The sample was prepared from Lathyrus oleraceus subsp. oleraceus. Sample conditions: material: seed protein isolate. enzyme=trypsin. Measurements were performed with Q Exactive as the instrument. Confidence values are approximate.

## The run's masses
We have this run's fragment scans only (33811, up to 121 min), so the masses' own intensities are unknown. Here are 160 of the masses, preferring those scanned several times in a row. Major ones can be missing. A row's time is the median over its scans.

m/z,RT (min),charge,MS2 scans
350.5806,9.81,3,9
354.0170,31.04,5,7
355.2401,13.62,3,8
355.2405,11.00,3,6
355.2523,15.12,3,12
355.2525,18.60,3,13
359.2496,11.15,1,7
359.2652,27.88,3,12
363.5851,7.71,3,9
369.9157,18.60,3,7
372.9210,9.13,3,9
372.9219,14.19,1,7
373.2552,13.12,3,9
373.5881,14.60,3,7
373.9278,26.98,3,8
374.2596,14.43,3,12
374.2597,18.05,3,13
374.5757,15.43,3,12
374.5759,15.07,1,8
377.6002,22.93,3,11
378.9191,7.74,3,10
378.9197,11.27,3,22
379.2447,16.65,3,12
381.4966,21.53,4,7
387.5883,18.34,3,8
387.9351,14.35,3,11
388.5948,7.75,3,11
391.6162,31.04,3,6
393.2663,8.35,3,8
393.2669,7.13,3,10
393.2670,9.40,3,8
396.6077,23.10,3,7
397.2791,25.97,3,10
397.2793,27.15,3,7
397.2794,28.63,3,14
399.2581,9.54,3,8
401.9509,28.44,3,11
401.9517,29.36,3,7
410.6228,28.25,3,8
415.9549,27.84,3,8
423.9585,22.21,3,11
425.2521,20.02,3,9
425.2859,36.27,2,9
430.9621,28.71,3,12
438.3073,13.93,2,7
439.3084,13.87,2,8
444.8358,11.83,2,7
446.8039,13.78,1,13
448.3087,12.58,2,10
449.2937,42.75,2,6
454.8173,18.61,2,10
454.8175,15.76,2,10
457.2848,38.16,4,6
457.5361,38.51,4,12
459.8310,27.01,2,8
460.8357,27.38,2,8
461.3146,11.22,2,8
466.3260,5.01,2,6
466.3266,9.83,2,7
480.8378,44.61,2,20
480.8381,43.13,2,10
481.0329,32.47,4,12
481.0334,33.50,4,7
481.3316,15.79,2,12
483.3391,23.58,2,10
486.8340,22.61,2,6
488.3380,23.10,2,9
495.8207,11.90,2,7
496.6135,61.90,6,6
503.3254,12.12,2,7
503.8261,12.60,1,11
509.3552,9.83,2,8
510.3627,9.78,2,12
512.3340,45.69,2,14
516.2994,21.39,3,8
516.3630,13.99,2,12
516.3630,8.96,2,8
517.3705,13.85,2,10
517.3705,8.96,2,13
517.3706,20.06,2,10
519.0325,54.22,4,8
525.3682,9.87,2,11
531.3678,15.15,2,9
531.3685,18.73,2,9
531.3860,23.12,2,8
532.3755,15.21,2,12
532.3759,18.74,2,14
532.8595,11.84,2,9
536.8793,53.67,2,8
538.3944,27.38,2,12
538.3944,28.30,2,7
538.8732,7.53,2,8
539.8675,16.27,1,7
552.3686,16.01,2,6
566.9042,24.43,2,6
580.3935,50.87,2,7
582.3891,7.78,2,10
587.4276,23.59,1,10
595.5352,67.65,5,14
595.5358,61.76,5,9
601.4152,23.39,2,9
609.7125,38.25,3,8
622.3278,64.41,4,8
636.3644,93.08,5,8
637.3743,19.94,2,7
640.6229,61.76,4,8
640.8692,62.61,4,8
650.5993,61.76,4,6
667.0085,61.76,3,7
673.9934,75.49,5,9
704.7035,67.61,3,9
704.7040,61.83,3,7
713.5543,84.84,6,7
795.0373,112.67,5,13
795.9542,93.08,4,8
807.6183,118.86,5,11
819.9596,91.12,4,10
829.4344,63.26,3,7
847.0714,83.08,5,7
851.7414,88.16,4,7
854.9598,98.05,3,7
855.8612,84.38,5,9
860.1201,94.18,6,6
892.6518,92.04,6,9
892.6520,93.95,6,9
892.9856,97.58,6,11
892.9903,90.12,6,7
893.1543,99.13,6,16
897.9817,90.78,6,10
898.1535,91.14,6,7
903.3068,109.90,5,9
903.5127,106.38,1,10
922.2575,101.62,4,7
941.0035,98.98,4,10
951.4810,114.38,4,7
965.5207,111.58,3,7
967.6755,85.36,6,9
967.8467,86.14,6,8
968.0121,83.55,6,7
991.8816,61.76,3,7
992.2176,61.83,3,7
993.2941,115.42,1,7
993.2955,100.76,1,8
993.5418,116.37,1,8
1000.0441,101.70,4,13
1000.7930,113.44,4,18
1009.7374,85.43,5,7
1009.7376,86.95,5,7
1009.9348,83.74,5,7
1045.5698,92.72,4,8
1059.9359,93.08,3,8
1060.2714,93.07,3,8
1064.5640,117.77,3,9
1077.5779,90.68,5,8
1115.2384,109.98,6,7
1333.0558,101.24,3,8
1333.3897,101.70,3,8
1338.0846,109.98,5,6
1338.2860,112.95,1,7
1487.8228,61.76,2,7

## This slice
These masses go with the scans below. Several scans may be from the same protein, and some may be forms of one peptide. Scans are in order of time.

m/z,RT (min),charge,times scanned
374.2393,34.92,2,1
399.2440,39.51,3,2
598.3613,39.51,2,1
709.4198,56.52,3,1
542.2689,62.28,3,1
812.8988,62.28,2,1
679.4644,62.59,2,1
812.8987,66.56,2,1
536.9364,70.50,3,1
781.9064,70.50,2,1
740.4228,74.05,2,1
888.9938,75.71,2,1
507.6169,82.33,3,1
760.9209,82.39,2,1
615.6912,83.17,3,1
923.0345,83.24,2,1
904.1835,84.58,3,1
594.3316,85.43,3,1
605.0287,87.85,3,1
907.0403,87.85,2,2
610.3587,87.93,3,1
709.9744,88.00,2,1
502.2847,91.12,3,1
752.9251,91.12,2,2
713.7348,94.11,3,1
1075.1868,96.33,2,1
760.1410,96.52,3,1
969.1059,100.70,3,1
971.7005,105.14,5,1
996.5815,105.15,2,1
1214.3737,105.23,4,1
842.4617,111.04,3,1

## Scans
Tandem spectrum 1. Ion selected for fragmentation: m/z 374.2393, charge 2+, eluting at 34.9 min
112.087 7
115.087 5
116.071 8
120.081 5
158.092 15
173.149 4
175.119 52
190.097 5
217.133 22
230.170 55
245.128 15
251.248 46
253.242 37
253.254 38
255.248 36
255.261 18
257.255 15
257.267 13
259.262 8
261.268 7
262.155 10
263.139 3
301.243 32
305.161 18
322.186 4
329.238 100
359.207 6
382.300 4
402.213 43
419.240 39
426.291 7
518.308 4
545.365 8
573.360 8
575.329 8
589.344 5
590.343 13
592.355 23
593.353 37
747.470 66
Peptide call: no confident match

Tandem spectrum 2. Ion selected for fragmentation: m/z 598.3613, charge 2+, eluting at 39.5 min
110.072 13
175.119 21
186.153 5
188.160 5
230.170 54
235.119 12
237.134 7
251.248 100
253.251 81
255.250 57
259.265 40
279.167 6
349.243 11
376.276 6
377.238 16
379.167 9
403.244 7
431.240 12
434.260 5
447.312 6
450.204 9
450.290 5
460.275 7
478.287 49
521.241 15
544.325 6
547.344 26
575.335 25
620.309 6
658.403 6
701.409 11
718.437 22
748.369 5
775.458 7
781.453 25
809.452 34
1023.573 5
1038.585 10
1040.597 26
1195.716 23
Peptide call: [TMT6plex]-FTPPHVIR
Posterior probability: 99%
Identified fragments: 175.12: y1 +R, 718.44: y6, 377.24: b1 +[TMT6plex]-F, 478.29: b2 +T, 575.34: b3 +P, 809.45: b5 +PH, 701.41: y6-NH3, 460.28: b2-H2O, 349.24: a1, 450.29: a2, 547.34: a3, 781.45: a5, 1195.72: p, 431.24: internal-PPHV, 544.33: internal-PPHVI, 110.07: immonium H, 230.17: tag ion

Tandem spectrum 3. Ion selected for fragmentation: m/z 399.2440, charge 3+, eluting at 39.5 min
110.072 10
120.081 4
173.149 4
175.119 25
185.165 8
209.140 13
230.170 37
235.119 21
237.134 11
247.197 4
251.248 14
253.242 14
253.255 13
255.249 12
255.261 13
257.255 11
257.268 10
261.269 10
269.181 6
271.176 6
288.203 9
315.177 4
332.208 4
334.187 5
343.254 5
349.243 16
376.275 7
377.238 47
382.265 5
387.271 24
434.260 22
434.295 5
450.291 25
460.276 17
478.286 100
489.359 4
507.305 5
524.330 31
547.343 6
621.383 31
Same neutral mass as scan 2, in a different charge state and at about the same time. The peaks in common include that scan's b1, b2 and y1.
Peptide call: [TMT6plex]-FTPPHVIR
Posterior probability: 99%
Identified fragments: 175.12: y1 +R, 288.20: y2 +I, 387.27: y3 +V, 524.33: y4 +H, 621.38: y5 +P, 377.24: b1 +[TMT6plex]-F, 478.29: b2 +T, 271.18: y2-NH3, 507.31: y4-NH3, 460.28: b2-H2O, 349.24: a1, 450.29: a2, 547.34: a3, 209.14: internal-HV-CO, 235.12: internal-PH, 237.13: internal-HV, 334.19: internal-PHV, 110.07: immonium H, 120.08: immonium F, 230.17: tag ion

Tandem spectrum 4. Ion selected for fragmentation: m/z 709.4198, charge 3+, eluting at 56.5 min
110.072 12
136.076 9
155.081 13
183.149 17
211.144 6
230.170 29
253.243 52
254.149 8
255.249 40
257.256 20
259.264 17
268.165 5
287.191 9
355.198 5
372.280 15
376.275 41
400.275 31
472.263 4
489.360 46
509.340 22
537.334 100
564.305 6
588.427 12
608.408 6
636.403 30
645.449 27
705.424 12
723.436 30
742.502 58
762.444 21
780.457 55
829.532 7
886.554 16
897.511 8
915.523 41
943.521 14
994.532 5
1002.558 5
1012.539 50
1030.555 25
Peptide call: [TMT6plex]-GIHVSGYSPLGSPGVLK[TMT6plex]
Posterior probability: 99%
Identified fragments: 376.28: y1 +K[TMT6plex], 489.36: y2 +L, 588.43: y3 +V, 645.45: y4 +G, 742.50: y5 +P, 829.53: y6 +S, 886.55: y7 +G, 287.19: b1 +[TMT6plex]-G, 400.28: b2 +I, 537.33: b3 +H, 636.40: b4 +V, 723.44: b5 +S, 780.46: b6 +G, 943.52: b7 +Y, 472.26: b7++, 1030.56: b8 +S, 564.31: b9++ +P, 705.42: b5-H2O, 762.44: b6-H2O, 1012.54: b8-H2O, 372.28: a2, 509.34: a3, 608.41: a4, 915.52: a7, 1002.56: a8, 155.08: internal-PG, 183.15: internal-PL-CO, 211.14: internal-PL, 254.15: internal-PGV, 268.17: internal-PLG, 355.20: internal-SPLG, 110.07: immonium H, 136.08: immonium Y, 230.17: tag ion

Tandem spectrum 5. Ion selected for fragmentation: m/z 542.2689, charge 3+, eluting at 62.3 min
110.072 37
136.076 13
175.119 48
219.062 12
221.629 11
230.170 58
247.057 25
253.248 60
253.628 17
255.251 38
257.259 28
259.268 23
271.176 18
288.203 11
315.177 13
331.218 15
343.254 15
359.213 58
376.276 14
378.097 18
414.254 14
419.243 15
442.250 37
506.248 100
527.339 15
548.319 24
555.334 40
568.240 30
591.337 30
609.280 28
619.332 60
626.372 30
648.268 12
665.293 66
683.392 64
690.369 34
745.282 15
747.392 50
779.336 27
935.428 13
Peptide call: [+229.1629]-EM[+15.9949]LAGVNPC[+45.9877]MIR
Posterior probability: 90%
Identified fragments: 175.12: y1 +R, 288.20: y2 +I, 419.24: y3 +M, 568.24: y4 +C[+45.9877], 665.29: y5 +P, 779.34: y6 +N, 935.43: y8 +GV, 359.21: b1 +[+229.1629]-E, 506.25: b2 +M[+15.9949], 619.33: b3 +L, 690.37: b4 +A, 747.39: b5 +G, 271.18: y2-NH3, 648.27: y5-NH3, 442.25: b2-CH4SO, 555.33: b3-CH4SO, 626.37: b4-CH4SO, 683.39: b5-CH4SO, 331.22: a1, 591.34: a3, 219.06: internal-PC[+45.9877]-CO, 247.06: internal-PC[+45.9877], 378.10: internal-PC[+45.9877]M, 230.17: tag ion

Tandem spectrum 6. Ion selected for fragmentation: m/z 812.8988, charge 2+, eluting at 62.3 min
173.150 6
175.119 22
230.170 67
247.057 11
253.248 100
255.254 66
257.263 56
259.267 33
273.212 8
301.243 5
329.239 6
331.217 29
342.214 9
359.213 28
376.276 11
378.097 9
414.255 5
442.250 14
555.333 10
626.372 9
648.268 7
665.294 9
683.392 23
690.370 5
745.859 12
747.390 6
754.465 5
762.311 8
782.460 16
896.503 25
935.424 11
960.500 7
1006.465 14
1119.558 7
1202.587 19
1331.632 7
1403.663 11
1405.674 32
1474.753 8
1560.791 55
The same neutral mass as scan 5, at another charge and at about the same time. Shared peaks include scan 5's b1, b4, b5, y1, y5 and y8.
Peptide call: [+229.1629]-EM[+15.9949]LAGVNPC[+45.9877]MIR
Posterior probability: 90%
Identified fragments: 175.12: y1 +R, 665.29: y5, 935.42: y8 +GVN, 1006.47: y9 +A, 1119.56: y10 +L, 359.21: b1 +[+229.1629]-E, 690.37: b4 +M[+15.9949]LA, 747.39: b5 +G, 960.50: b7 +VN, 648.27: y5-NH3, 762.31: y6-NH3, 1202.59: y11-CH4SO, 442.25: b2-CH4SO, 555.33: b3-CH4SO, 626.37: b4-CH4SO, 683.39: b5-CH4SO, 782.46: b6-CH4SO, 896.50: b7-CH4SO, 331.22: a1, 230.17: tag ion

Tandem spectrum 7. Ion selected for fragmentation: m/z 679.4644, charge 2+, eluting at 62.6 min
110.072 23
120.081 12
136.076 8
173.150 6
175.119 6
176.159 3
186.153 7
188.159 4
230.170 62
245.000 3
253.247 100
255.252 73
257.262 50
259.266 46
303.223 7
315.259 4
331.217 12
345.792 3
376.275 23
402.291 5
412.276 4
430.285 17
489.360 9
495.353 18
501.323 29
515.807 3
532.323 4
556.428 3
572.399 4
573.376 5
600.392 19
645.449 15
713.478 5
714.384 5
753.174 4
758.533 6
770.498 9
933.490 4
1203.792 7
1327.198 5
Peptide call: [TMT6plex]-TVAVIGVLK[TMT6plex]
Posterior probability: 99%
Identified fragments: 376.28: y1 +K[TMT6plex], 489.36: y2 +L, 645.45: y4 +GV, 758.53: y5 +I, 331.22: b1 +[TMT6plex]-T, 430.29: b2 +V, 501.32: b3 +A, 600.39: b4 +V, 713.48: b5 +I, 770.50: b6 +G, 412.28: b2-H2O, 303.22: a1, 402.29: a2, 572.40: a4, 230.17: tag ion

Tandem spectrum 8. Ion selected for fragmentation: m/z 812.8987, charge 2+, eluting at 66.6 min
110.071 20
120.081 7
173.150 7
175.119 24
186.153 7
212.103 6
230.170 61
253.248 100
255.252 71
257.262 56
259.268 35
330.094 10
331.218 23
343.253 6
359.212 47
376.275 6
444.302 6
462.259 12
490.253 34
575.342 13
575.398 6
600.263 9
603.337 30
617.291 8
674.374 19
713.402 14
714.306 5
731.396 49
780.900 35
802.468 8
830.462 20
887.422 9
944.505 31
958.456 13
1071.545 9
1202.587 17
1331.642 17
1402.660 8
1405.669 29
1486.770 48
Peptide call: [+229.1629]-EMLAGVNPC[+45.9877]M[+15.9949]IR
Posterior probability: 90%
Identified fragments: 175.12: y1 +R, 359.21: b1 +[+229.1629]-E, 490.25: b2 +M, 603.34: b3 +L, 674.37: b4 +A, 731.40: b5 +G, 830.46: b6 +V, 944.51: b7 +N, 617.29: y5-CH4SO, 887.42: y8-CH4SO, 958.46: y9-CH4SO, 1071.55: y10-CH4SO, 1202.59: y11-CH4SO, 331.22: a1, 462.26: a2, 575.34: a3, 802.47: a6, 780.90: p-CH4SO++, 230.17: tag ion

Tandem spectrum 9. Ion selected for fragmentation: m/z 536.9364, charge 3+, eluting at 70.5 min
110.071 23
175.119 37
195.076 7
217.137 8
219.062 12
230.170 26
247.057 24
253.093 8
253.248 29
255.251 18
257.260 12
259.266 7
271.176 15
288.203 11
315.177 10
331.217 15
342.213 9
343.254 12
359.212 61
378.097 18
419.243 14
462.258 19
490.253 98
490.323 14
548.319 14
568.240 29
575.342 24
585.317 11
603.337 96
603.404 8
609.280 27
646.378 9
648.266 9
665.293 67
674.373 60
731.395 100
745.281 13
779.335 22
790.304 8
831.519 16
Compared with scan 8, the neutral mass is about 16.00 Da lighter. The peaks in common include scan 8's b1, b2, b3, b4, b5 and y1.
Peptide call: [+229.1629]-EMLAGVNPC[+45.9877]MIR
Posterior probability: 90%
Identified fragments: 175.12: y1 +R, 288.20: y2 +I, 419.24: y3 +M, 568.24: y4 +C[+45.9877], 665.29: y5 +P, 779.34: y6 +N, 359.21: b1 +[+229.1629]-E, 490.25: b2 +M, 603.34: b3 +L, 674.37: b4 +A, 731.40: b5 +G, 271.18: y2-NH3, 648.27: y5-NH3, 331.22: a1, 462.26: a2, 575.34: a3, 646.38: a4, 219.06: internal-PC[+45.9877]-CO, 247.06: internal-PC[+45.9877], 378.10: internal-PC[+45.9877]M, 230.17: tag ion

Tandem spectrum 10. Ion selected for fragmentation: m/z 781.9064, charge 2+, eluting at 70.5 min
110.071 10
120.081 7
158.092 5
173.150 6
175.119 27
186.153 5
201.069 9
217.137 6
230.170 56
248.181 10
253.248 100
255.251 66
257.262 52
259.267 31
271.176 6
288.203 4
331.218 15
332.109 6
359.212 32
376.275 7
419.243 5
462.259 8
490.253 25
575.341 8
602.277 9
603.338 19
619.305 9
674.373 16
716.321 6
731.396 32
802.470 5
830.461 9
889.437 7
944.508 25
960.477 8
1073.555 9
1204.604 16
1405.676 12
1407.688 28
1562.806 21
Against scan 9, the neutral mass is about 45.99 Da lighter. Recurring here: that scan's b1, b2, b3, b4, b5, y1, y2 and y3. Shifted by that mass: scan 9's y5 to 619.31.
Peptide call: [+229.1629]-EMLAGVNPCMIR
Posterior probability: 90%
Identified fragments: 175.12: y1 +R, 288.20: y2 +I, 419.24: y3 +M, 619.31: y5 +PC, 889.44: y8 +GVN, 960.48: y9 +A, 1073.56: y10 +L, 1204.60: y11 +M, 359.21: b1 +[+229.1629]-E, 490.25: b2 +M, 603.34: b3 +L, 674.37: b4 +A, 731.40: b5 +G, 830.46: b6 +V, 944.51: b7 +N, 158.09: y1-NH3, 271.18: y2-NH3, 602.28: y5-NH3, 716.32: y6-NH3, 331.22: a1, 462.26: a2, 575.34: a3, 802.47: a6, 1562.81: p, 201.07: internal-PC, 332.11: internal-PCM, 230.17: tag ion

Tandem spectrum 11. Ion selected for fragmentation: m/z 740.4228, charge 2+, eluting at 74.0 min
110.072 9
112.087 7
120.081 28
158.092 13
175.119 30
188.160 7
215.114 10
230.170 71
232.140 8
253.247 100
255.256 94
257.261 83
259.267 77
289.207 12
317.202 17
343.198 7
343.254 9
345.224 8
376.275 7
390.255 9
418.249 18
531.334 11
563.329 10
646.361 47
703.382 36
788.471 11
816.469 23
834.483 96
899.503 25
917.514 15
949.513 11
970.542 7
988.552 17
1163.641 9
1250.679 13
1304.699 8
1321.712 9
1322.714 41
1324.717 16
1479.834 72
Peptide call: [TMT6plex]-STLDGLTAFLGR
Posterior probability: 99%
Identified fragments: 175.12: y1 +R, 232.14: y2 +G, 345.22: y3 +L, 563.33: y5 +AF, 834.48: y8 +GLT, 949.51: y9 +D, 1163.64: y11 +TL, 317.20: b1 +[TMT6plex]-S, 418.25: b2 +T, 531.33: b3 +L, 646.36: b4 +D, 703.38: b5 +G, 816.47: b6 +L, 917.51: b7 +T, 988.55: b8 +A, 158.09: y1-NH3, 215.11: y2-NH3, 899.50: b7-H2O, 970.54: b8-H2O, 289.21: a1, 390.26: a2, 788.47: a6, 1479.83: p, 343.20: internal-GLTA, 112.09: immonium R-NH3, 120.08: immonium F, 230.17: tag ion

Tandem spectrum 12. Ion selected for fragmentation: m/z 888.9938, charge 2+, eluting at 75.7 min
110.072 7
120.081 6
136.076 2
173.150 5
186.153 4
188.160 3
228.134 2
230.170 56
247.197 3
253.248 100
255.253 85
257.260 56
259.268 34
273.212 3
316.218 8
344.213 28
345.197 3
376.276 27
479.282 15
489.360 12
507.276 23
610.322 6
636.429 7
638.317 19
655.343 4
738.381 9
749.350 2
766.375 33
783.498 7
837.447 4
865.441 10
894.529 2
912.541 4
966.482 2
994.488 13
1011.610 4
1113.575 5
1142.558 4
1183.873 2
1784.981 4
Peptide call: [TMT6plex]-NYMQVEFFLK[TMT6plex]
Posterior probability: 99%
Identified fragments: 376.28: y1 +K[TMT6plex], 489.36: y2 +L, 636.43: y3 +F, 783.50: y4 +F, 912.54: y5 +E, 1011.61: y6 +V, 344.21: b1 +[TMT6plex]-N, 507.28: b2 +Y, 638.32: b3 +M, 766.38: b4 +Q, 865.44: b5 +V, 994.49: b6 +E, 894.53: y5-H2O, 749.35: b4-NH3, 316.22: a1, 479.28: a2, 610.32: a3, 738.38: a4, 837.45: a5, 120.08: immonium F, 136.08: immonium Y, 230.17: tag ion

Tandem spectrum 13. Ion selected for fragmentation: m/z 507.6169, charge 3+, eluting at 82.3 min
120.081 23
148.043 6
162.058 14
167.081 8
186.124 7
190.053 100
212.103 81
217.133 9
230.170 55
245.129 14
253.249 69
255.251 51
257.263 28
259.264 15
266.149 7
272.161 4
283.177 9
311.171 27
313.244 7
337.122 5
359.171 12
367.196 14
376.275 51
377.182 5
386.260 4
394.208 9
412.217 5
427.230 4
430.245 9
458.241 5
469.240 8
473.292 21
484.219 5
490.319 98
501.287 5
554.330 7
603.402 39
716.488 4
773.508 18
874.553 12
Peptide call: [Acetyl]-M[Oxidation]FPNVTGLLNK[TMT6plex]
Posterior probability: 99%
Identified fragments: 376.28: y1 +K[TMT6plex], 490.32: y2 +N, 603.40: y3 +L, 716.49: y4 +L, 773.51: y5 +G, 874.55: y6 +T, 190.05: b1 +[Acetyl]-M[Oxidation], 337.12: b2 +F, 473.29: y2-NH3, 484.22: b4-CH4SO, 162.06: a1, 212.10: internal-PN, 217.13: internal-FP-CO, 245.13: internal-FP, 272.16: internal-TGL, 311.17: internal-PNV, 359.17: internal-FPN, 412.22: internal-PNVT, 458.24: internal-FPNV, 469.24: internal-PNVTG, 120.08: immonium F, 230.17: tag ion

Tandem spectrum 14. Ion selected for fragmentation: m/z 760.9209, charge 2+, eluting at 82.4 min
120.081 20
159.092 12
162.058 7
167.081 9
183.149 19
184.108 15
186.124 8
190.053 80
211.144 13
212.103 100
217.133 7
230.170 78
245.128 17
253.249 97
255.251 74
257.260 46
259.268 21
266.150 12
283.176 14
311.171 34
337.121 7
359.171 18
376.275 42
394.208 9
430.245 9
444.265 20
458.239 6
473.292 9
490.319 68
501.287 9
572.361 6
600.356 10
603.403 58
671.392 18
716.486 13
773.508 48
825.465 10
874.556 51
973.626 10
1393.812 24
Same neutral mass as scan 13, in a different charge state and at about the same time. The peaks in common include that scan's b1, b2, y1, y2, y3, y4, y5 and y6.
Peptide call: [Acetyl]-M[Oxidation]FPNVTGLLNK[TMT6plex]
Posterior probability: 99%
Identified fragments: 376.28: y1 +K[TMT6plex], 490.32: y2 +N, 603.40: y3 +L, 716.49: y4 +L, 773.51: y5 +G, 874.56: y6 +T, 973.63: y7 +V, 190.05: b1 +[Acetyl]-M[Oxidation], 337.12: b2 +F, 473.29: y2-NH3, 162.06: a1, 311.17: internal-PNV, 359.17: internal-FPN, 458.24: internal-FPNV, 120.08: immonium F, 230.17: tag ion

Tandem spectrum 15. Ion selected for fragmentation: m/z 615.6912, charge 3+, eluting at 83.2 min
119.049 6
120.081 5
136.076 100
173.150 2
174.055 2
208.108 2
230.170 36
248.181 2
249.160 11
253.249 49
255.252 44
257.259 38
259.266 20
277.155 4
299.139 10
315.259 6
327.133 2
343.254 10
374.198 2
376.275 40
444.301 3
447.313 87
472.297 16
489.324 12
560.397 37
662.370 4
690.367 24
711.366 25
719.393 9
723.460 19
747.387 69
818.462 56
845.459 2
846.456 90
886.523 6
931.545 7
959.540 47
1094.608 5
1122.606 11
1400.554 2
Peptide call: [TMT6plex]-LEW[Dioxidation]GVLYYIAK[TMT6plex]
Posterior probability: 90%
Identified fragments: 376.28: y1 +K[TMT6plex], 447.31: y2 +A, 560.40: y3 +I, 723.46: y4 +Y, 886.52: y5 +Y, 343.25: b1 +[TMT6plex]-L, 472.30: b2 +E, 690.37: b3 +W[Dioxidation], 747.39: b4 +G, 846.46: b5 +V, 959.54: b6 +L, 1122.61: b7 +Y, 315.26: a1, 444.30: a2, 662.37: a3, 719.39: a4, 818.46: a5, 931.55: a6, 1094.61: a7, 249.16: internal-LY-CO, 277.16: internal-LY, 299.14: internal-YY-CO, 327.13: internal-YY, 136.08: immonium Y, 230.17: tag ion

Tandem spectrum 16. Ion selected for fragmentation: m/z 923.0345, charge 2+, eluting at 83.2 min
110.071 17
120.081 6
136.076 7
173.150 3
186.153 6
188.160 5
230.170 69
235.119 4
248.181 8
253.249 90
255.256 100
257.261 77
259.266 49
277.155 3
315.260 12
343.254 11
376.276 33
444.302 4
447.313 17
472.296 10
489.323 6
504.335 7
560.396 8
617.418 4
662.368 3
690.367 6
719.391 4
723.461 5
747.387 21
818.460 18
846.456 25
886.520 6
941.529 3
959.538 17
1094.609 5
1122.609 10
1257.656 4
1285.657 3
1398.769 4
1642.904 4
Same neutral mass as scan 15, in a different charge state and at about the same time. Shared peaks include that scan's b5, b6, b7, y1, y2, y3, y4 and y5.
Peptide call: [TMT6plex]-LEW[Dioxidation]GVLYYIAK[TMT6plex]
Posterior probability: 90%
Identified fragments: 376.28: y1 +K[TMT6plex], 447.31: y2 +A, 560.40: y3 +I, 723.46: y4 +Y, 886.52: y5 +Y, 343.25: b1 +[TMT6plex]-L, 472.30: b2 +E, 690.37: b3 +W[Dioxidation], 747.39: b4 +G, 846.46: b5 +V, 959.54: b6 +L, 1122.61: b7 +Y, 1285.66: b8 +Y, 941.53: b6-H2O, 315.26: a1, 444.30: a2, 662.37: a3, 719.39: a4, 818.46: a5, 1094.61: a7, 136.08: immonium Y, 230.17: tag ion

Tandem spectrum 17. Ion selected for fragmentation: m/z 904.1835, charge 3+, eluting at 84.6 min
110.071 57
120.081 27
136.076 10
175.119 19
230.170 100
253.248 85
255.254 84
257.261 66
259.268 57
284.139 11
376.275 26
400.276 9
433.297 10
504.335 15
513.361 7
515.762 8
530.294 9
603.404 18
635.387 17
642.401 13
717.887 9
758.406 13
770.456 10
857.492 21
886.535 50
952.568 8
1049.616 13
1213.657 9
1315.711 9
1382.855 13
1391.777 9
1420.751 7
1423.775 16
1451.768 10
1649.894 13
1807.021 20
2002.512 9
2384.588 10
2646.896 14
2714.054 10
Peptide call: [TMT6plex]-GILEQSIGEGTHFLIPWVQK[TMT6plex]
Posterior probability: 99%
Identified fragments: 376.28: y1 +K[TMT6plex], 504.34: y2 +Q, 603.40: y3 +V, 886.54: y5 +PW, 400.28: b2 +[TMT6plex]-GI, 513.36: b3 +L, 642.40: b4 +E, 770.46: b5 +Q, 857.49: b6 +S, 1213.66: b10, 1451.77: b12 +TH, 952.57: b7-H2O, 1423.78: a12, 110.07: immonium H, 120.08: immonium F, 230.17: tag ion

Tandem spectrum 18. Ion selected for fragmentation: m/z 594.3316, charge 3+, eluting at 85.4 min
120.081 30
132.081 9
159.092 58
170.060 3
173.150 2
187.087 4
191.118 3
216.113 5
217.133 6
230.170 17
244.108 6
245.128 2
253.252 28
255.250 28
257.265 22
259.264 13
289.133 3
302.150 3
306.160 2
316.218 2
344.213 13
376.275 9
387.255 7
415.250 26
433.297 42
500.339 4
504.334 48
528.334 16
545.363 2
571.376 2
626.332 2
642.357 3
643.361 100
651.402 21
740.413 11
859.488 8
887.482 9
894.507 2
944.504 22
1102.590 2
Peptide call: [TMT6plex]-NALDPFGWFAGK[TMT6plex]
Posterior probability: 99%
Identified fragments: 376.28: y1 +K[TMT6plex], 433.30: y2 +G, 504.33: y3 +A, 651.40: y4 +F, 894.51: y6 +GW, 344.21: b1 +[TMT6plex]-N, 415.25: b2 +A, 528.33: b3 +L, 643.36: b4 +D, 740.41: b5 +P, 887.48: b6 +F, 944.50: b7 +G, 626.33: b4-NH3, 316.22: a1, 387.26: a2, 500.34: a3, 859.49: a6, 216.11: internal-GW-CO, 217.13: internal-PF-CO, 244.11: internal-GW, 245.13: internal-PF, 302.15: internal-PFG, 120.08: immonium F, 159.09: immonium W, 230.17: tag ion

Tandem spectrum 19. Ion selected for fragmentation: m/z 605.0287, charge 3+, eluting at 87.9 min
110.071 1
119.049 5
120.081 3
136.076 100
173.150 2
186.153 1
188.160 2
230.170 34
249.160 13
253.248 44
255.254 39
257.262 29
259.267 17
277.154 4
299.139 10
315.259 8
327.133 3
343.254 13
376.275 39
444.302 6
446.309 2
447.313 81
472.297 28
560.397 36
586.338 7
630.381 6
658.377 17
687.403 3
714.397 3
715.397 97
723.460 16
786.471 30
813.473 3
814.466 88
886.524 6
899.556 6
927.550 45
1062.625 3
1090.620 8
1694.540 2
Against scan 15, the neutral mass is about 31.99 Da lighter. The peaks in common include scan 15's b1, b2, y1, y2, y3, y4 and y5. Moved by the same mass: that scan's b3 to 658.38, b4 to 715.40, b5 to 814.47, b6 to 927.55, b7 to 1090.62.
Peptide call: [TMT6plex]-LEWGVLYYIAK[TMT6plex]
Posterior probability: 99%
Identified fragments: 376.28: y1 +K[TMT6plex], 447.31: y2 +A, 560.40: y3 +I, 723.46: y4 +Y, 886.52: y5 +Y, 343.25: b1 +[TMT6plex]-L, 472.30: b2 +E, 658.38: b3 +W, 715.40: b4 +G, 814.47: b5 +V, 927.55: b6 +L, 1090.62: b7 +Y, 315.26: a1, 444.30: a2, 630.38: a3, 687.40: a4, 786.47: a5, 899.56: a6, 1062.63: a7, 249.16: internal-LY-CO, 277.15: internal-LY, 299.14: internal-YY-CO, 327.13: internal-YY, 136.08: immonium Y, 230.17: tag ion

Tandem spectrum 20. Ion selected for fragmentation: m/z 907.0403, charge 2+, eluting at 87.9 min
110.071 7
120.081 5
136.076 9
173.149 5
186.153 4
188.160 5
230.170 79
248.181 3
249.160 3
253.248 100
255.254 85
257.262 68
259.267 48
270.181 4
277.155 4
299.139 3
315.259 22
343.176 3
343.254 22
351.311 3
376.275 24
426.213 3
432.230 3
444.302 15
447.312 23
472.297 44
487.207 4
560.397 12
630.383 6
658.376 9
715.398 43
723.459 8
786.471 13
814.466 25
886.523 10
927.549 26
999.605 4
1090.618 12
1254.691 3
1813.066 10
Same neutral mass as scan 19, at another charge and at about the same time. Recurring here: that scan's b5, b6, b7, y1, y2, y3, y4 and y5.
Peptide call: [TMT6plex]-LEWGVLYYIAK[TMT6plex]
Posterior probability: 99%
Identified fragments: 376.28: y1 +K[TMT6plex], 447.31: y2 +A, 560.40: y3 +I, 723.46: y4 +Y, 886.52: y5 +Y, 999.61: y6 +L, 343.25: b1 +[TMT6plex]-L, 472.30: b2 +E, 658.38: b3 +W, 715.40: b4 +G, 814.47: b5 +V, 927.55: b6 +L, 1090.62: b7 +Y, 315.26: a1, 444.30: a2, 630.38: a3, 786.47: a5, 1813.07: p, 249.16: internal-LY-CO, 270.18: internal-GVL, 277.16: internal-LY, 343.18: internal-WGV, 136.08: immonium Y, 230.17: tag ion

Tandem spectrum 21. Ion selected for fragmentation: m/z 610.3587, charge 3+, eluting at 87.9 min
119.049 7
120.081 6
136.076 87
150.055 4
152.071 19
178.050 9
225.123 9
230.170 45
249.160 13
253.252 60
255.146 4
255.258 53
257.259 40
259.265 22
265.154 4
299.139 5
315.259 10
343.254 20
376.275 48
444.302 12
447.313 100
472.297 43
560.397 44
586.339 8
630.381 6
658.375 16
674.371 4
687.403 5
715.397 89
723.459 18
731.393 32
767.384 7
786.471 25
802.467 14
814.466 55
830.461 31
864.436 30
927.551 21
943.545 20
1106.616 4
Peptide call: [TMT6plex]-LEW[Oxidation]GVLYYIAK[TMT6plex]
Posterior probability: 35%
Identified fragments: 376.28: y1 +K[TMT6plex], 447.31: y2 +A, 560.40: y3 +I, 723.46: y4 +Y, 343.25: b1 +[TMT6plex]-L, 472.30: b2 +E, 674.37: b3 +W[Oxidation], 731.39: b4 +G, 830.46: b5 +V, 943.55: b6 +L, 1106.62: b7 +Y, 315.26: a1, 444.30: a2, 802.47: a5, 136.08: immonium Y, 230.17: tag ion

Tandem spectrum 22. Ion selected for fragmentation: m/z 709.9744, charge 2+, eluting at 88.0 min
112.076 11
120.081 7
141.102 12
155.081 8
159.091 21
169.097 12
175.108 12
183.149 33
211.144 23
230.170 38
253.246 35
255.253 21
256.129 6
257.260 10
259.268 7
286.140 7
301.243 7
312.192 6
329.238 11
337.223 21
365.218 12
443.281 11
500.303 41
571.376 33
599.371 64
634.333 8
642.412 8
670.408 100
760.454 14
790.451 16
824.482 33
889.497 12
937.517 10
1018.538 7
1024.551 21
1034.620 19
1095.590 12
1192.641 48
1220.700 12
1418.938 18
Peptide call: [TMT6plex]-VIDLLLFK[TMT6plex]
Posterior probability: 60%
Identified fragments: 329.24: b1 +[TMT6plex]-V, 301.24: a1, 1418.94: p, 120.08: immonium F, 230.17: tag ion

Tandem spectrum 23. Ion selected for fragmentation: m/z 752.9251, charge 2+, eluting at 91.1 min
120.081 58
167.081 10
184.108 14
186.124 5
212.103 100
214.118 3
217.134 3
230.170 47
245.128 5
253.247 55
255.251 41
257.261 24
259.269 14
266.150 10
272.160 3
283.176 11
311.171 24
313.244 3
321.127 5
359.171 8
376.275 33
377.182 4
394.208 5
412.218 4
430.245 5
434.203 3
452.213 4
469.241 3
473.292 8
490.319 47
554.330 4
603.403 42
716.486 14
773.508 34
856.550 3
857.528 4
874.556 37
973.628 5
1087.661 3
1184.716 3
Against scan 14, the neutral mass is about 15.99 Da lighter. Recurring here: scan 14's y1, y2, y3, y4, y5, y6 and y7. Shifted by that mass: that scan's b2 to 321.13.
Peptide call: [Acetyl]-MFPNVTGLLNK[TMT6plex]
Posterior probability: 99%
Identified fragments: 376.28: y1 +K[TMT6plex], 490.32: y2 +N, 603.40: y3 +L, 716.49: y4 +L, 773.51: y5 +G, 874.56: y6 +T, 973.63: y7 +V, 1087.66: y8 +N, 1184.72: y9 +P, 321.13: b2 +[Acetyl]-MF, 473.29: y2-NH3, 856.55: y6-H2O, 857.53: y6-NH3, 184.11: internal-PN-CO, 186.12: internal-NV-CO, 212.10: internal-PN, 214.12: internal-NV, 217.13: internal-FP-CO, 245.13: internal-FP, 272.16: internal-TGL, 311.17: internal-PNV, 359.17: internal-FPN, 412.22: internal-PNVT, 469.24: internal-PNVTG, 120.08: immonium F, 230.17: tag ion

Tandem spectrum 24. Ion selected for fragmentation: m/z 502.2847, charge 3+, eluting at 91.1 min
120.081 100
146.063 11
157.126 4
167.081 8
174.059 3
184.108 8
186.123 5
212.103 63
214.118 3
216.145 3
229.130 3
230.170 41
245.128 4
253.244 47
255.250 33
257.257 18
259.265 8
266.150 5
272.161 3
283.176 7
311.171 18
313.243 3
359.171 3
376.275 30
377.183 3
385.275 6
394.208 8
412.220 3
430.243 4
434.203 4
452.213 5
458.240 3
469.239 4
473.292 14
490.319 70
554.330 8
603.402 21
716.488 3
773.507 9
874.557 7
Same neutral mass as scan 23, at another charge and at about the same time. Recurring here: that scan's y1, y2, y3, y4, y5 and y6.
Peptide call: [Acetyl]-MFPNVTGLLNK[TMT6plex]
Posterior probability: 99%
Identified fragments: 376.28: y1 +K[TMT6plex], 490.32: y2 +N, 603.40: y3 +L, 716.49: y4 +L, 773.51: y5 +G, 874.56: y6 +T, 174.06: b1 +[Acetyl]-M, 473.29: y2-NH3, 146.06: a1, 184.11: internal-PN-CO, 186.12: internal-NV-CO, 212.10: internal-PN, 214.12: internal-NV, 245.13: internal-FP, 272.16: internal-TGL, 311.17: internal-PNV, 359.17: internal-FPN, 412.22: internal-PNVT, 458.24: internal-FPNV, 469.24: internal-PNVTG, 120.08: immonium F, 230.17: tag ion

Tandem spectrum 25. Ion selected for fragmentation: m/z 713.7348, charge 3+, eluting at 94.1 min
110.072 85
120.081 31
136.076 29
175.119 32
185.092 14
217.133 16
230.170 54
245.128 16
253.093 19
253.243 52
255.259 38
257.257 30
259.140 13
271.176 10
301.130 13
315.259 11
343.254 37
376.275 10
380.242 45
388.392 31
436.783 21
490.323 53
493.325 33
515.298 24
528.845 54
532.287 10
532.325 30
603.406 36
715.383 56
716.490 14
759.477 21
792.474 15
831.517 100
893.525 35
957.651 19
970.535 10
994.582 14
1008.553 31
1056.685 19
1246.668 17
Peptide call: [TMT6plex]-LFILDYHDTFIPFLR
Posterior probability: 99%
Identified fragments: 175.12: y1 +R, 532.33: y4 +PFL, 792.47: y6 +FI, 893.53: y7 +T, 1008.55: y8 +D, 343.25: b1 +[TMT6plex]-L, 490.32: b2 +F, 603.41: b3 +I, 716.49: b4 +L, 831.52: b5 +D, 994.58: b6 +Y, 1246.67: b8 +HD, 271.18: y2-NH3, 515.30: y4-NH3, 315.26: a1, 217.13: internal-PF-CO, 245.13: internal-PF, 253.09: internal-HD, 301.13: internal-YH, 110.07: immonium H, 120.08: immonium F, 136.08: immonium Y, 230.17: tag ion

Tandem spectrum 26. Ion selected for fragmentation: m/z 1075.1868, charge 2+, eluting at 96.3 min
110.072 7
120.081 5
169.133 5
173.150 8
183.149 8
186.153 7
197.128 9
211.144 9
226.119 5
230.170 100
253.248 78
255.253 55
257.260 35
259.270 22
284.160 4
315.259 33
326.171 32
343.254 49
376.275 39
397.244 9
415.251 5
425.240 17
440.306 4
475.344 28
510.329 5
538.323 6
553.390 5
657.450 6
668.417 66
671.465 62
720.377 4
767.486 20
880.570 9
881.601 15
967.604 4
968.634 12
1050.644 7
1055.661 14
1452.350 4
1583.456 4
Peptide call: [TMT6plex]-LPLDVISTLSPLPVVK[TMT6plex]
Posterior probability: 50%
Could also be: [TMT6plex]-LPLDVISTISPLPVVK[TMT6plex] (prob. 50%)
Identified fragments (top candidate): 376.28: y1 +K[TMT6plex], 475.34: y2 +V, 671.47: y4 +PV, 881.60: y6 +PL, 968.63: y7 +S, 343.25: b1 +[TMT6plex]-L, 440.31: b2 +P, 553.39: b3 +L, 668.42: b4 +D, 767.49: b5 +V, 880.57: b6 +I, 967.60: b7 +S, 1050.64: b8-H2O, 315.26: a1, 169.13: internal-PV-CO, 183.15: internal-PL-CO, 197.13: internal-PV, 211.14: internal-PL, 326.17: internal-PLD, 425.24: internal-PLDV, 538.32: internal-PLDVI, 230.17: tag ion

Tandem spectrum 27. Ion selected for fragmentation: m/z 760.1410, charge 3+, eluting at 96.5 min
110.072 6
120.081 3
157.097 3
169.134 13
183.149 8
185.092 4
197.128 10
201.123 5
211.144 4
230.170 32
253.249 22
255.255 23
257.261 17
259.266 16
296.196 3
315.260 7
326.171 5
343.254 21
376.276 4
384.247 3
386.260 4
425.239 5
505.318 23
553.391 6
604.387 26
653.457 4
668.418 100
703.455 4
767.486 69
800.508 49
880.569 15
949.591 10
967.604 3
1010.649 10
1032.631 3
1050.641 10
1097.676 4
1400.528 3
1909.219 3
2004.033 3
Peptide call: [TMT6plex]-LPLDVISTLSPLPVVK[TMT6plex]E
Posterior probability: 50%
Could also be: [TMT6plex]-LPLDVISTISPLPVVK[TMT6plex]E (prob. 50%)
Identified fragments (top candidate): 505.32: y2 +K[TMT6plex]E, 604.39: y3 +V, 703.46: y4 +V, 800.51: y5 +P, 1010.65: y7 +PL, 1097.68: y8 +S, 343.25: b1 +[TMT6plex]-L, 553.39: b3 +PL, 668.42: b4 +D, 767.49: b5 +V, 880.57: b6 +I, 967.60: b7 +S, 949.59: b7-H2O, 1050.64: b8-H2O, 315.26: a1, 157.10: internal-SP-CO, 169.13: internal-PV-CO, 183.15: internal-PL-CO, 185.09: internal-SP, 197.13: internal-PV, 201.12: internal-IS, 211.14: internal-PL, 296.20: internal-PVV, 326.17: internal-PLD, 425.24: internal-PLDV, 653.46: internal-PVVK[TMT6plex], 230.17: tag ion

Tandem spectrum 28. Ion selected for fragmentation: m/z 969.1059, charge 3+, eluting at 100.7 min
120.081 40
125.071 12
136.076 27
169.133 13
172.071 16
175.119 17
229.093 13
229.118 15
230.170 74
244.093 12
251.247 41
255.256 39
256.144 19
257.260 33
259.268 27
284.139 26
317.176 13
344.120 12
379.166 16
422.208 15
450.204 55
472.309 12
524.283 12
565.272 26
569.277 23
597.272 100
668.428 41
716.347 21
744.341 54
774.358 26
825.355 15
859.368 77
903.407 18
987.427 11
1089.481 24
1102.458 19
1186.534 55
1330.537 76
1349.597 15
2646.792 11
Peptide call: [+229.1629]-C[+45.9877]AFFDQDGNGIIYPWETYMGFR
Posterior probability: 90%
Identified fragments: 175.12: y1 +R, 774.36: y6, 903.41: y7 +E, 1089.48: y8 +W, 1186.53: y9 +P, 1349.60: y10 +Y, 379.17: b1 +[+229.1629]-C[+45.9877], 450.20: b2 +A, 597.27: b3 +F, 744.34: b4 +F, 859.37: b5 +D, 987.43: b6 +Q, 1102.46: b7 +D, 1330.54: b10 +GNG, 422.21: a2, 569.28: a3, 716.35: a4, 172.07: internal-GN, 229.09: internal-GNG, 244.09: internal-DQ, 256.14: internal-PW-CO, 284.14: internal-PW, 344.12: internal-DGNG, 120.08: immonium F, 136.08: immonium Y, 230.17: tag ion

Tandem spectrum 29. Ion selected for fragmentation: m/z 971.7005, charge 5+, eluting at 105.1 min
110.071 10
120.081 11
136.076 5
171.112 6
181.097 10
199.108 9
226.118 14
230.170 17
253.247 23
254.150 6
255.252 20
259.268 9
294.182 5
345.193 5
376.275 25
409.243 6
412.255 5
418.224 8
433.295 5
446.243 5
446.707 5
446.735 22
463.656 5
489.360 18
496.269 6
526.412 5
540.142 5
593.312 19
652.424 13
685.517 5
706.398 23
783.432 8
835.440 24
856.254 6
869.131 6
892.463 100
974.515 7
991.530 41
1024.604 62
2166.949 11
Peptide call: [TMT6plex]-DTFLEGVLASLPTLGAGESAFNIHFEWDHEM[Oxidation]GIPGAFYIK[TMT6plex]
Posterior probability: 90%
Identified fragments: 376.28: y1 +K[TMT6plex], 489.36: y2 +I, 652.42: y3 +Y, 1024.60: y7, 446.24: b2 +[TMT6plex]-DT, 593.31: b3 +F, 706.40: b4 +L, 835.44: b5 +E, 892.46: b6 +G, 991.53: b7 +V, 171.11: internal-LG, 181.10: internal-PT-H2O, 199.11: internal-PT, 226.12: internal-PGA, 110.07: immonium H, 120.08: immonium F, 136.08: immonium Y, 230.17: tag ion

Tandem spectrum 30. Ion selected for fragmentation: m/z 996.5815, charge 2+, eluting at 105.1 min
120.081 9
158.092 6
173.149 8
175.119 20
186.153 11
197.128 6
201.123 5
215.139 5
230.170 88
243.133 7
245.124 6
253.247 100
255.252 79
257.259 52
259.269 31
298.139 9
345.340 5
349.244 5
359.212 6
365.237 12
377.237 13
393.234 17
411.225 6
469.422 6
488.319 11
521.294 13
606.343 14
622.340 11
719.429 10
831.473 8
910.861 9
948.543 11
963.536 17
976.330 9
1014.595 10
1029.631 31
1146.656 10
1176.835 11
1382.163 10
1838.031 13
Peptide call: [TMT6plex]-YQTLIDLSVIEILSR
Posterior probability: 90%
Identified fragments: 175.12: y1 +R, 488.32: y4 +ILS, 1029.63: y9, 393.23: b1 +[TMT6plex]-Y, 521.29: b2 +Q, 622.34: b3 +T, 963.54: b6 +LID, 158.09: y1-NH3, 245.12: y2-NH3, 365.24: a1, 230.17: tag ion

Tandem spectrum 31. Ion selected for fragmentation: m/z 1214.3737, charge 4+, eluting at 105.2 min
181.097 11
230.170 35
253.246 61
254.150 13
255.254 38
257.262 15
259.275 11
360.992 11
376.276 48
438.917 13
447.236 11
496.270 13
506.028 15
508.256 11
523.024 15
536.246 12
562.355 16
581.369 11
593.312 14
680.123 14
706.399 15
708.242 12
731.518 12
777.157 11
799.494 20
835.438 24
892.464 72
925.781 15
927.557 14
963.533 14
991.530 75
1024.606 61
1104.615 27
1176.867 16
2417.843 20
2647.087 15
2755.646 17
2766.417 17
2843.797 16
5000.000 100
Same neutral mass as scan 29, in a different charge state and at about the same time. The peaks in common include that scan's b3, b4, b5, b6, b7, y1 and y7.
Peptide call: [TMT6plex]-DTFLEGVLASLPTLGAGESAFNIHFEWDHEM[Oxidation]GIPGAFYIK[TMT6plex]
Posterior probability: 90%
Identified fragments: 376.28: y1 +K[TMT6plex], 799.49: y4 +FYI, 927.56: y6 +GA, 1024.61: y7 +P, 593.31: b3 +[TMT6plex]-DTF, 706.40: b4 +L, 835.44: b5 +E, 892.46: b6 +G, 991.53: b7 +V, 1104.62: b8 +L, 963.53: a7, 230.17: tag ion

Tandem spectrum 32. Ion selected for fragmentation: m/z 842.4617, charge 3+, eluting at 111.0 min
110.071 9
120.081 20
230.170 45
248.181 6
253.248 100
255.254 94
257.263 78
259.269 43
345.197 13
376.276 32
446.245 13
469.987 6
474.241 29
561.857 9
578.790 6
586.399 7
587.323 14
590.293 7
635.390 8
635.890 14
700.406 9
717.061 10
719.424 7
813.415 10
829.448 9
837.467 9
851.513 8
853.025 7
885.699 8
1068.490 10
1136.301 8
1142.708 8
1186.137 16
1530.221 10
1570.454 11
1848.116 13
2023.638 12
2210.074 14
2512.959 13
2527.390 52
Peptide call: no confident match

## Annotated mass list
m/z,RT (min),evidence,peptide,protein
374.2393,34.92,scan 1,unassigned,-
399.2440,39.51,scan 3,[TMT6plex]-FTPPHVIR,LOX1.2
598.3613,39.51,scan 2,[TMT6plex]-FTPPHVIR,LOX1.2
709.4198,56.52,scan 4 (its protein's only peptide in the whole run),[TMT6plex]-GIHVSGYSPLGSPGVLK[TMT6plex],NADPH-dependent aldo-keto reductase (A0A9D4W070) (rests on one peptide)
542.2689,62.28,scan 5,[+229.1629]-EM[+15.9949]LAGVNPC[+45.9877]MIR,LOX1.2
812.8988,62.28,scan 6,[+229.1629]-EM[+15.9949]LAGVNPC[+45.9877]MIR,LOX1.2
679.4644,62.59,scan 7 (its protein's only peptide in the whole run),[TMT6plex]-TVAVIGVLK[TMT6plex],Beta-adaptin-like protein (A0A9D4WKR5) (rests on one peptide)
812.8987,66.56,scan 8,[+229.1629]-EMLAGVNPC[+45.9877]M[+15.9949]IR,LOX1.2
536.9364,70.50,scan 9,[+229.1629]-EMLAGVNPC[+45.9877]MIR,LOX1.2
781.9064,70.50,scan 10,[+229.1629]-EMLAGVNPCMIR,LOX1.2
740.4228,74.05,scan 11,[TMT6plex]-STLDGLTAFLGR,LOX1.2
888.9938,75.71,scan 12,[TMT6plex]-NYMQVEFFLK[TMT6plex],LOX1.2
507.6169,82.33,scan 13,[Acetyl]-M[Oxidation]FPNVTGLLNK[TMT6plex],LOX1.2
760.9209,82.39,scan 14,[Acetyl]-M[Oxidation]FPNVTGLLNK[TMT6plex],LOX1.2
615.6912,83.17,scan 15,[TMT6plex]-LEW[Dioxidation]GVLYYIAK[TMT6plex],Peroxygenase (A0A9D4W9R0)
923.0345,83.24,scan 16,[TMT6plex]-LEW[Dioxidation]GVLYYIAK[TMT6plex],Peroxygenase (A0A9D4W9R0)
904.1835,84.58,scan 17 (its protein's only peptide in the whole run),[TMT6plex]-GILEQSIGEGTHFLIPWVQK[TMT6plex],Prohibitin (A0A9D4X0K8) (rests on one peptide)
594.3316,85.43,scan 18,[TMT6plex]-NALDPFGWFAGK[TMT6plex],Peroxygenase (A0A9D4W9R0)
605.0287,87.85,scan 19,[TMT6plex]-LEWGVLYYIAK[TMT6plex],Peroxygenase (A0A9D4W9R0)
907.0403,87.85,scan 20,[TMT6plex]-LEWGVLYYIAK[TMT6plex],Peroxygenase (A0A9D4W9R0)
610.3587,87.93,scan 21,[TMT6plex]-LEW[Oxidation]GVLYYIAK[TMT6plex] (only a guess),"Peroxygenase (A0A9D4W9R0), if the peptide is right"
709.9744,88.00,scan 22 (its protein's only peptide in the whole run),[TMT6plex]-VIDLLLFK[TMT6plex] (uncertain),"NADH dehydrogenase [ubiquinone] 1 alpha subcomplex subunit 6 (A0A9D4XIP4), if the peptide is right (rests on one peptide)"
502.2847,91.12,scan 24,[Acetyl]-MFPNVTGLLNK[TMT6plex],LOX1.2
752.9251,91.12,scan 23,[Acetyl]-MFPNVTGLLNK[TMT6plex],LOX1.2
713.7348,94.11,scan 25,[TMT6plex]-LFILDYHDTFIPFLR,LOX1.2
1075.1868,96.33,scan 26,[TMT6plex]-LPLDVISTLSPLPVVK[TMT6plex] (I or L uncertain),LOX1.2
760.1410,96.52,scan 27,[TMT6plex]-LPLDVISTLSPLPVVK[TMT6plex]E (I or L uncertain),LOX1.2
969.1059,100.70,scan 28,[+229.1629]-C[+45.9877]AFFDQDGNGIIYPWETYMGFR,Peroxygenase (A0A9D4W9R0)
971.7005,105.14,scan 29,[TMT6plex]-DTFLEGVLASLPTLGAGESAFNIHFEWDHEM[Oxidation]GIPGAFYIK[TMT6plex],LOX1.2
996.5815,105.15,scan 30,[TMT6plex]-YQTLIDLSVIEILSR,a variant or close relative of LOX1.2
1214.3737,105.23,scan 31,[TMT6plex]-DTFLEGVLASLPTLGAGESAFNIHFEWDHEM[Oxidation]GIPGAFYIK[TMT6plex],LOX1.2
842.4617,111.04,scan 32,unassigned,-

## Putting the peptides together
- Scans 2, 3, 5, 6, 8, 9, 10, 11, 12, 13, 14, 23, 24, 25, 26, 27, 29, 30 and 31: 10 peptides of Seed linoleate 9S-lipoxygenase-2 (LOX1.2, P14856) or of its close relatives.
- Scans 15, 16, 18, 19, 20 and 28: 3 peptides of Peroxygenase (KIW84_063752, A0A9D4W9R0). These scans cover residues 68-89 and 182-204 of its 241 residues. Scan 21 may belong here too.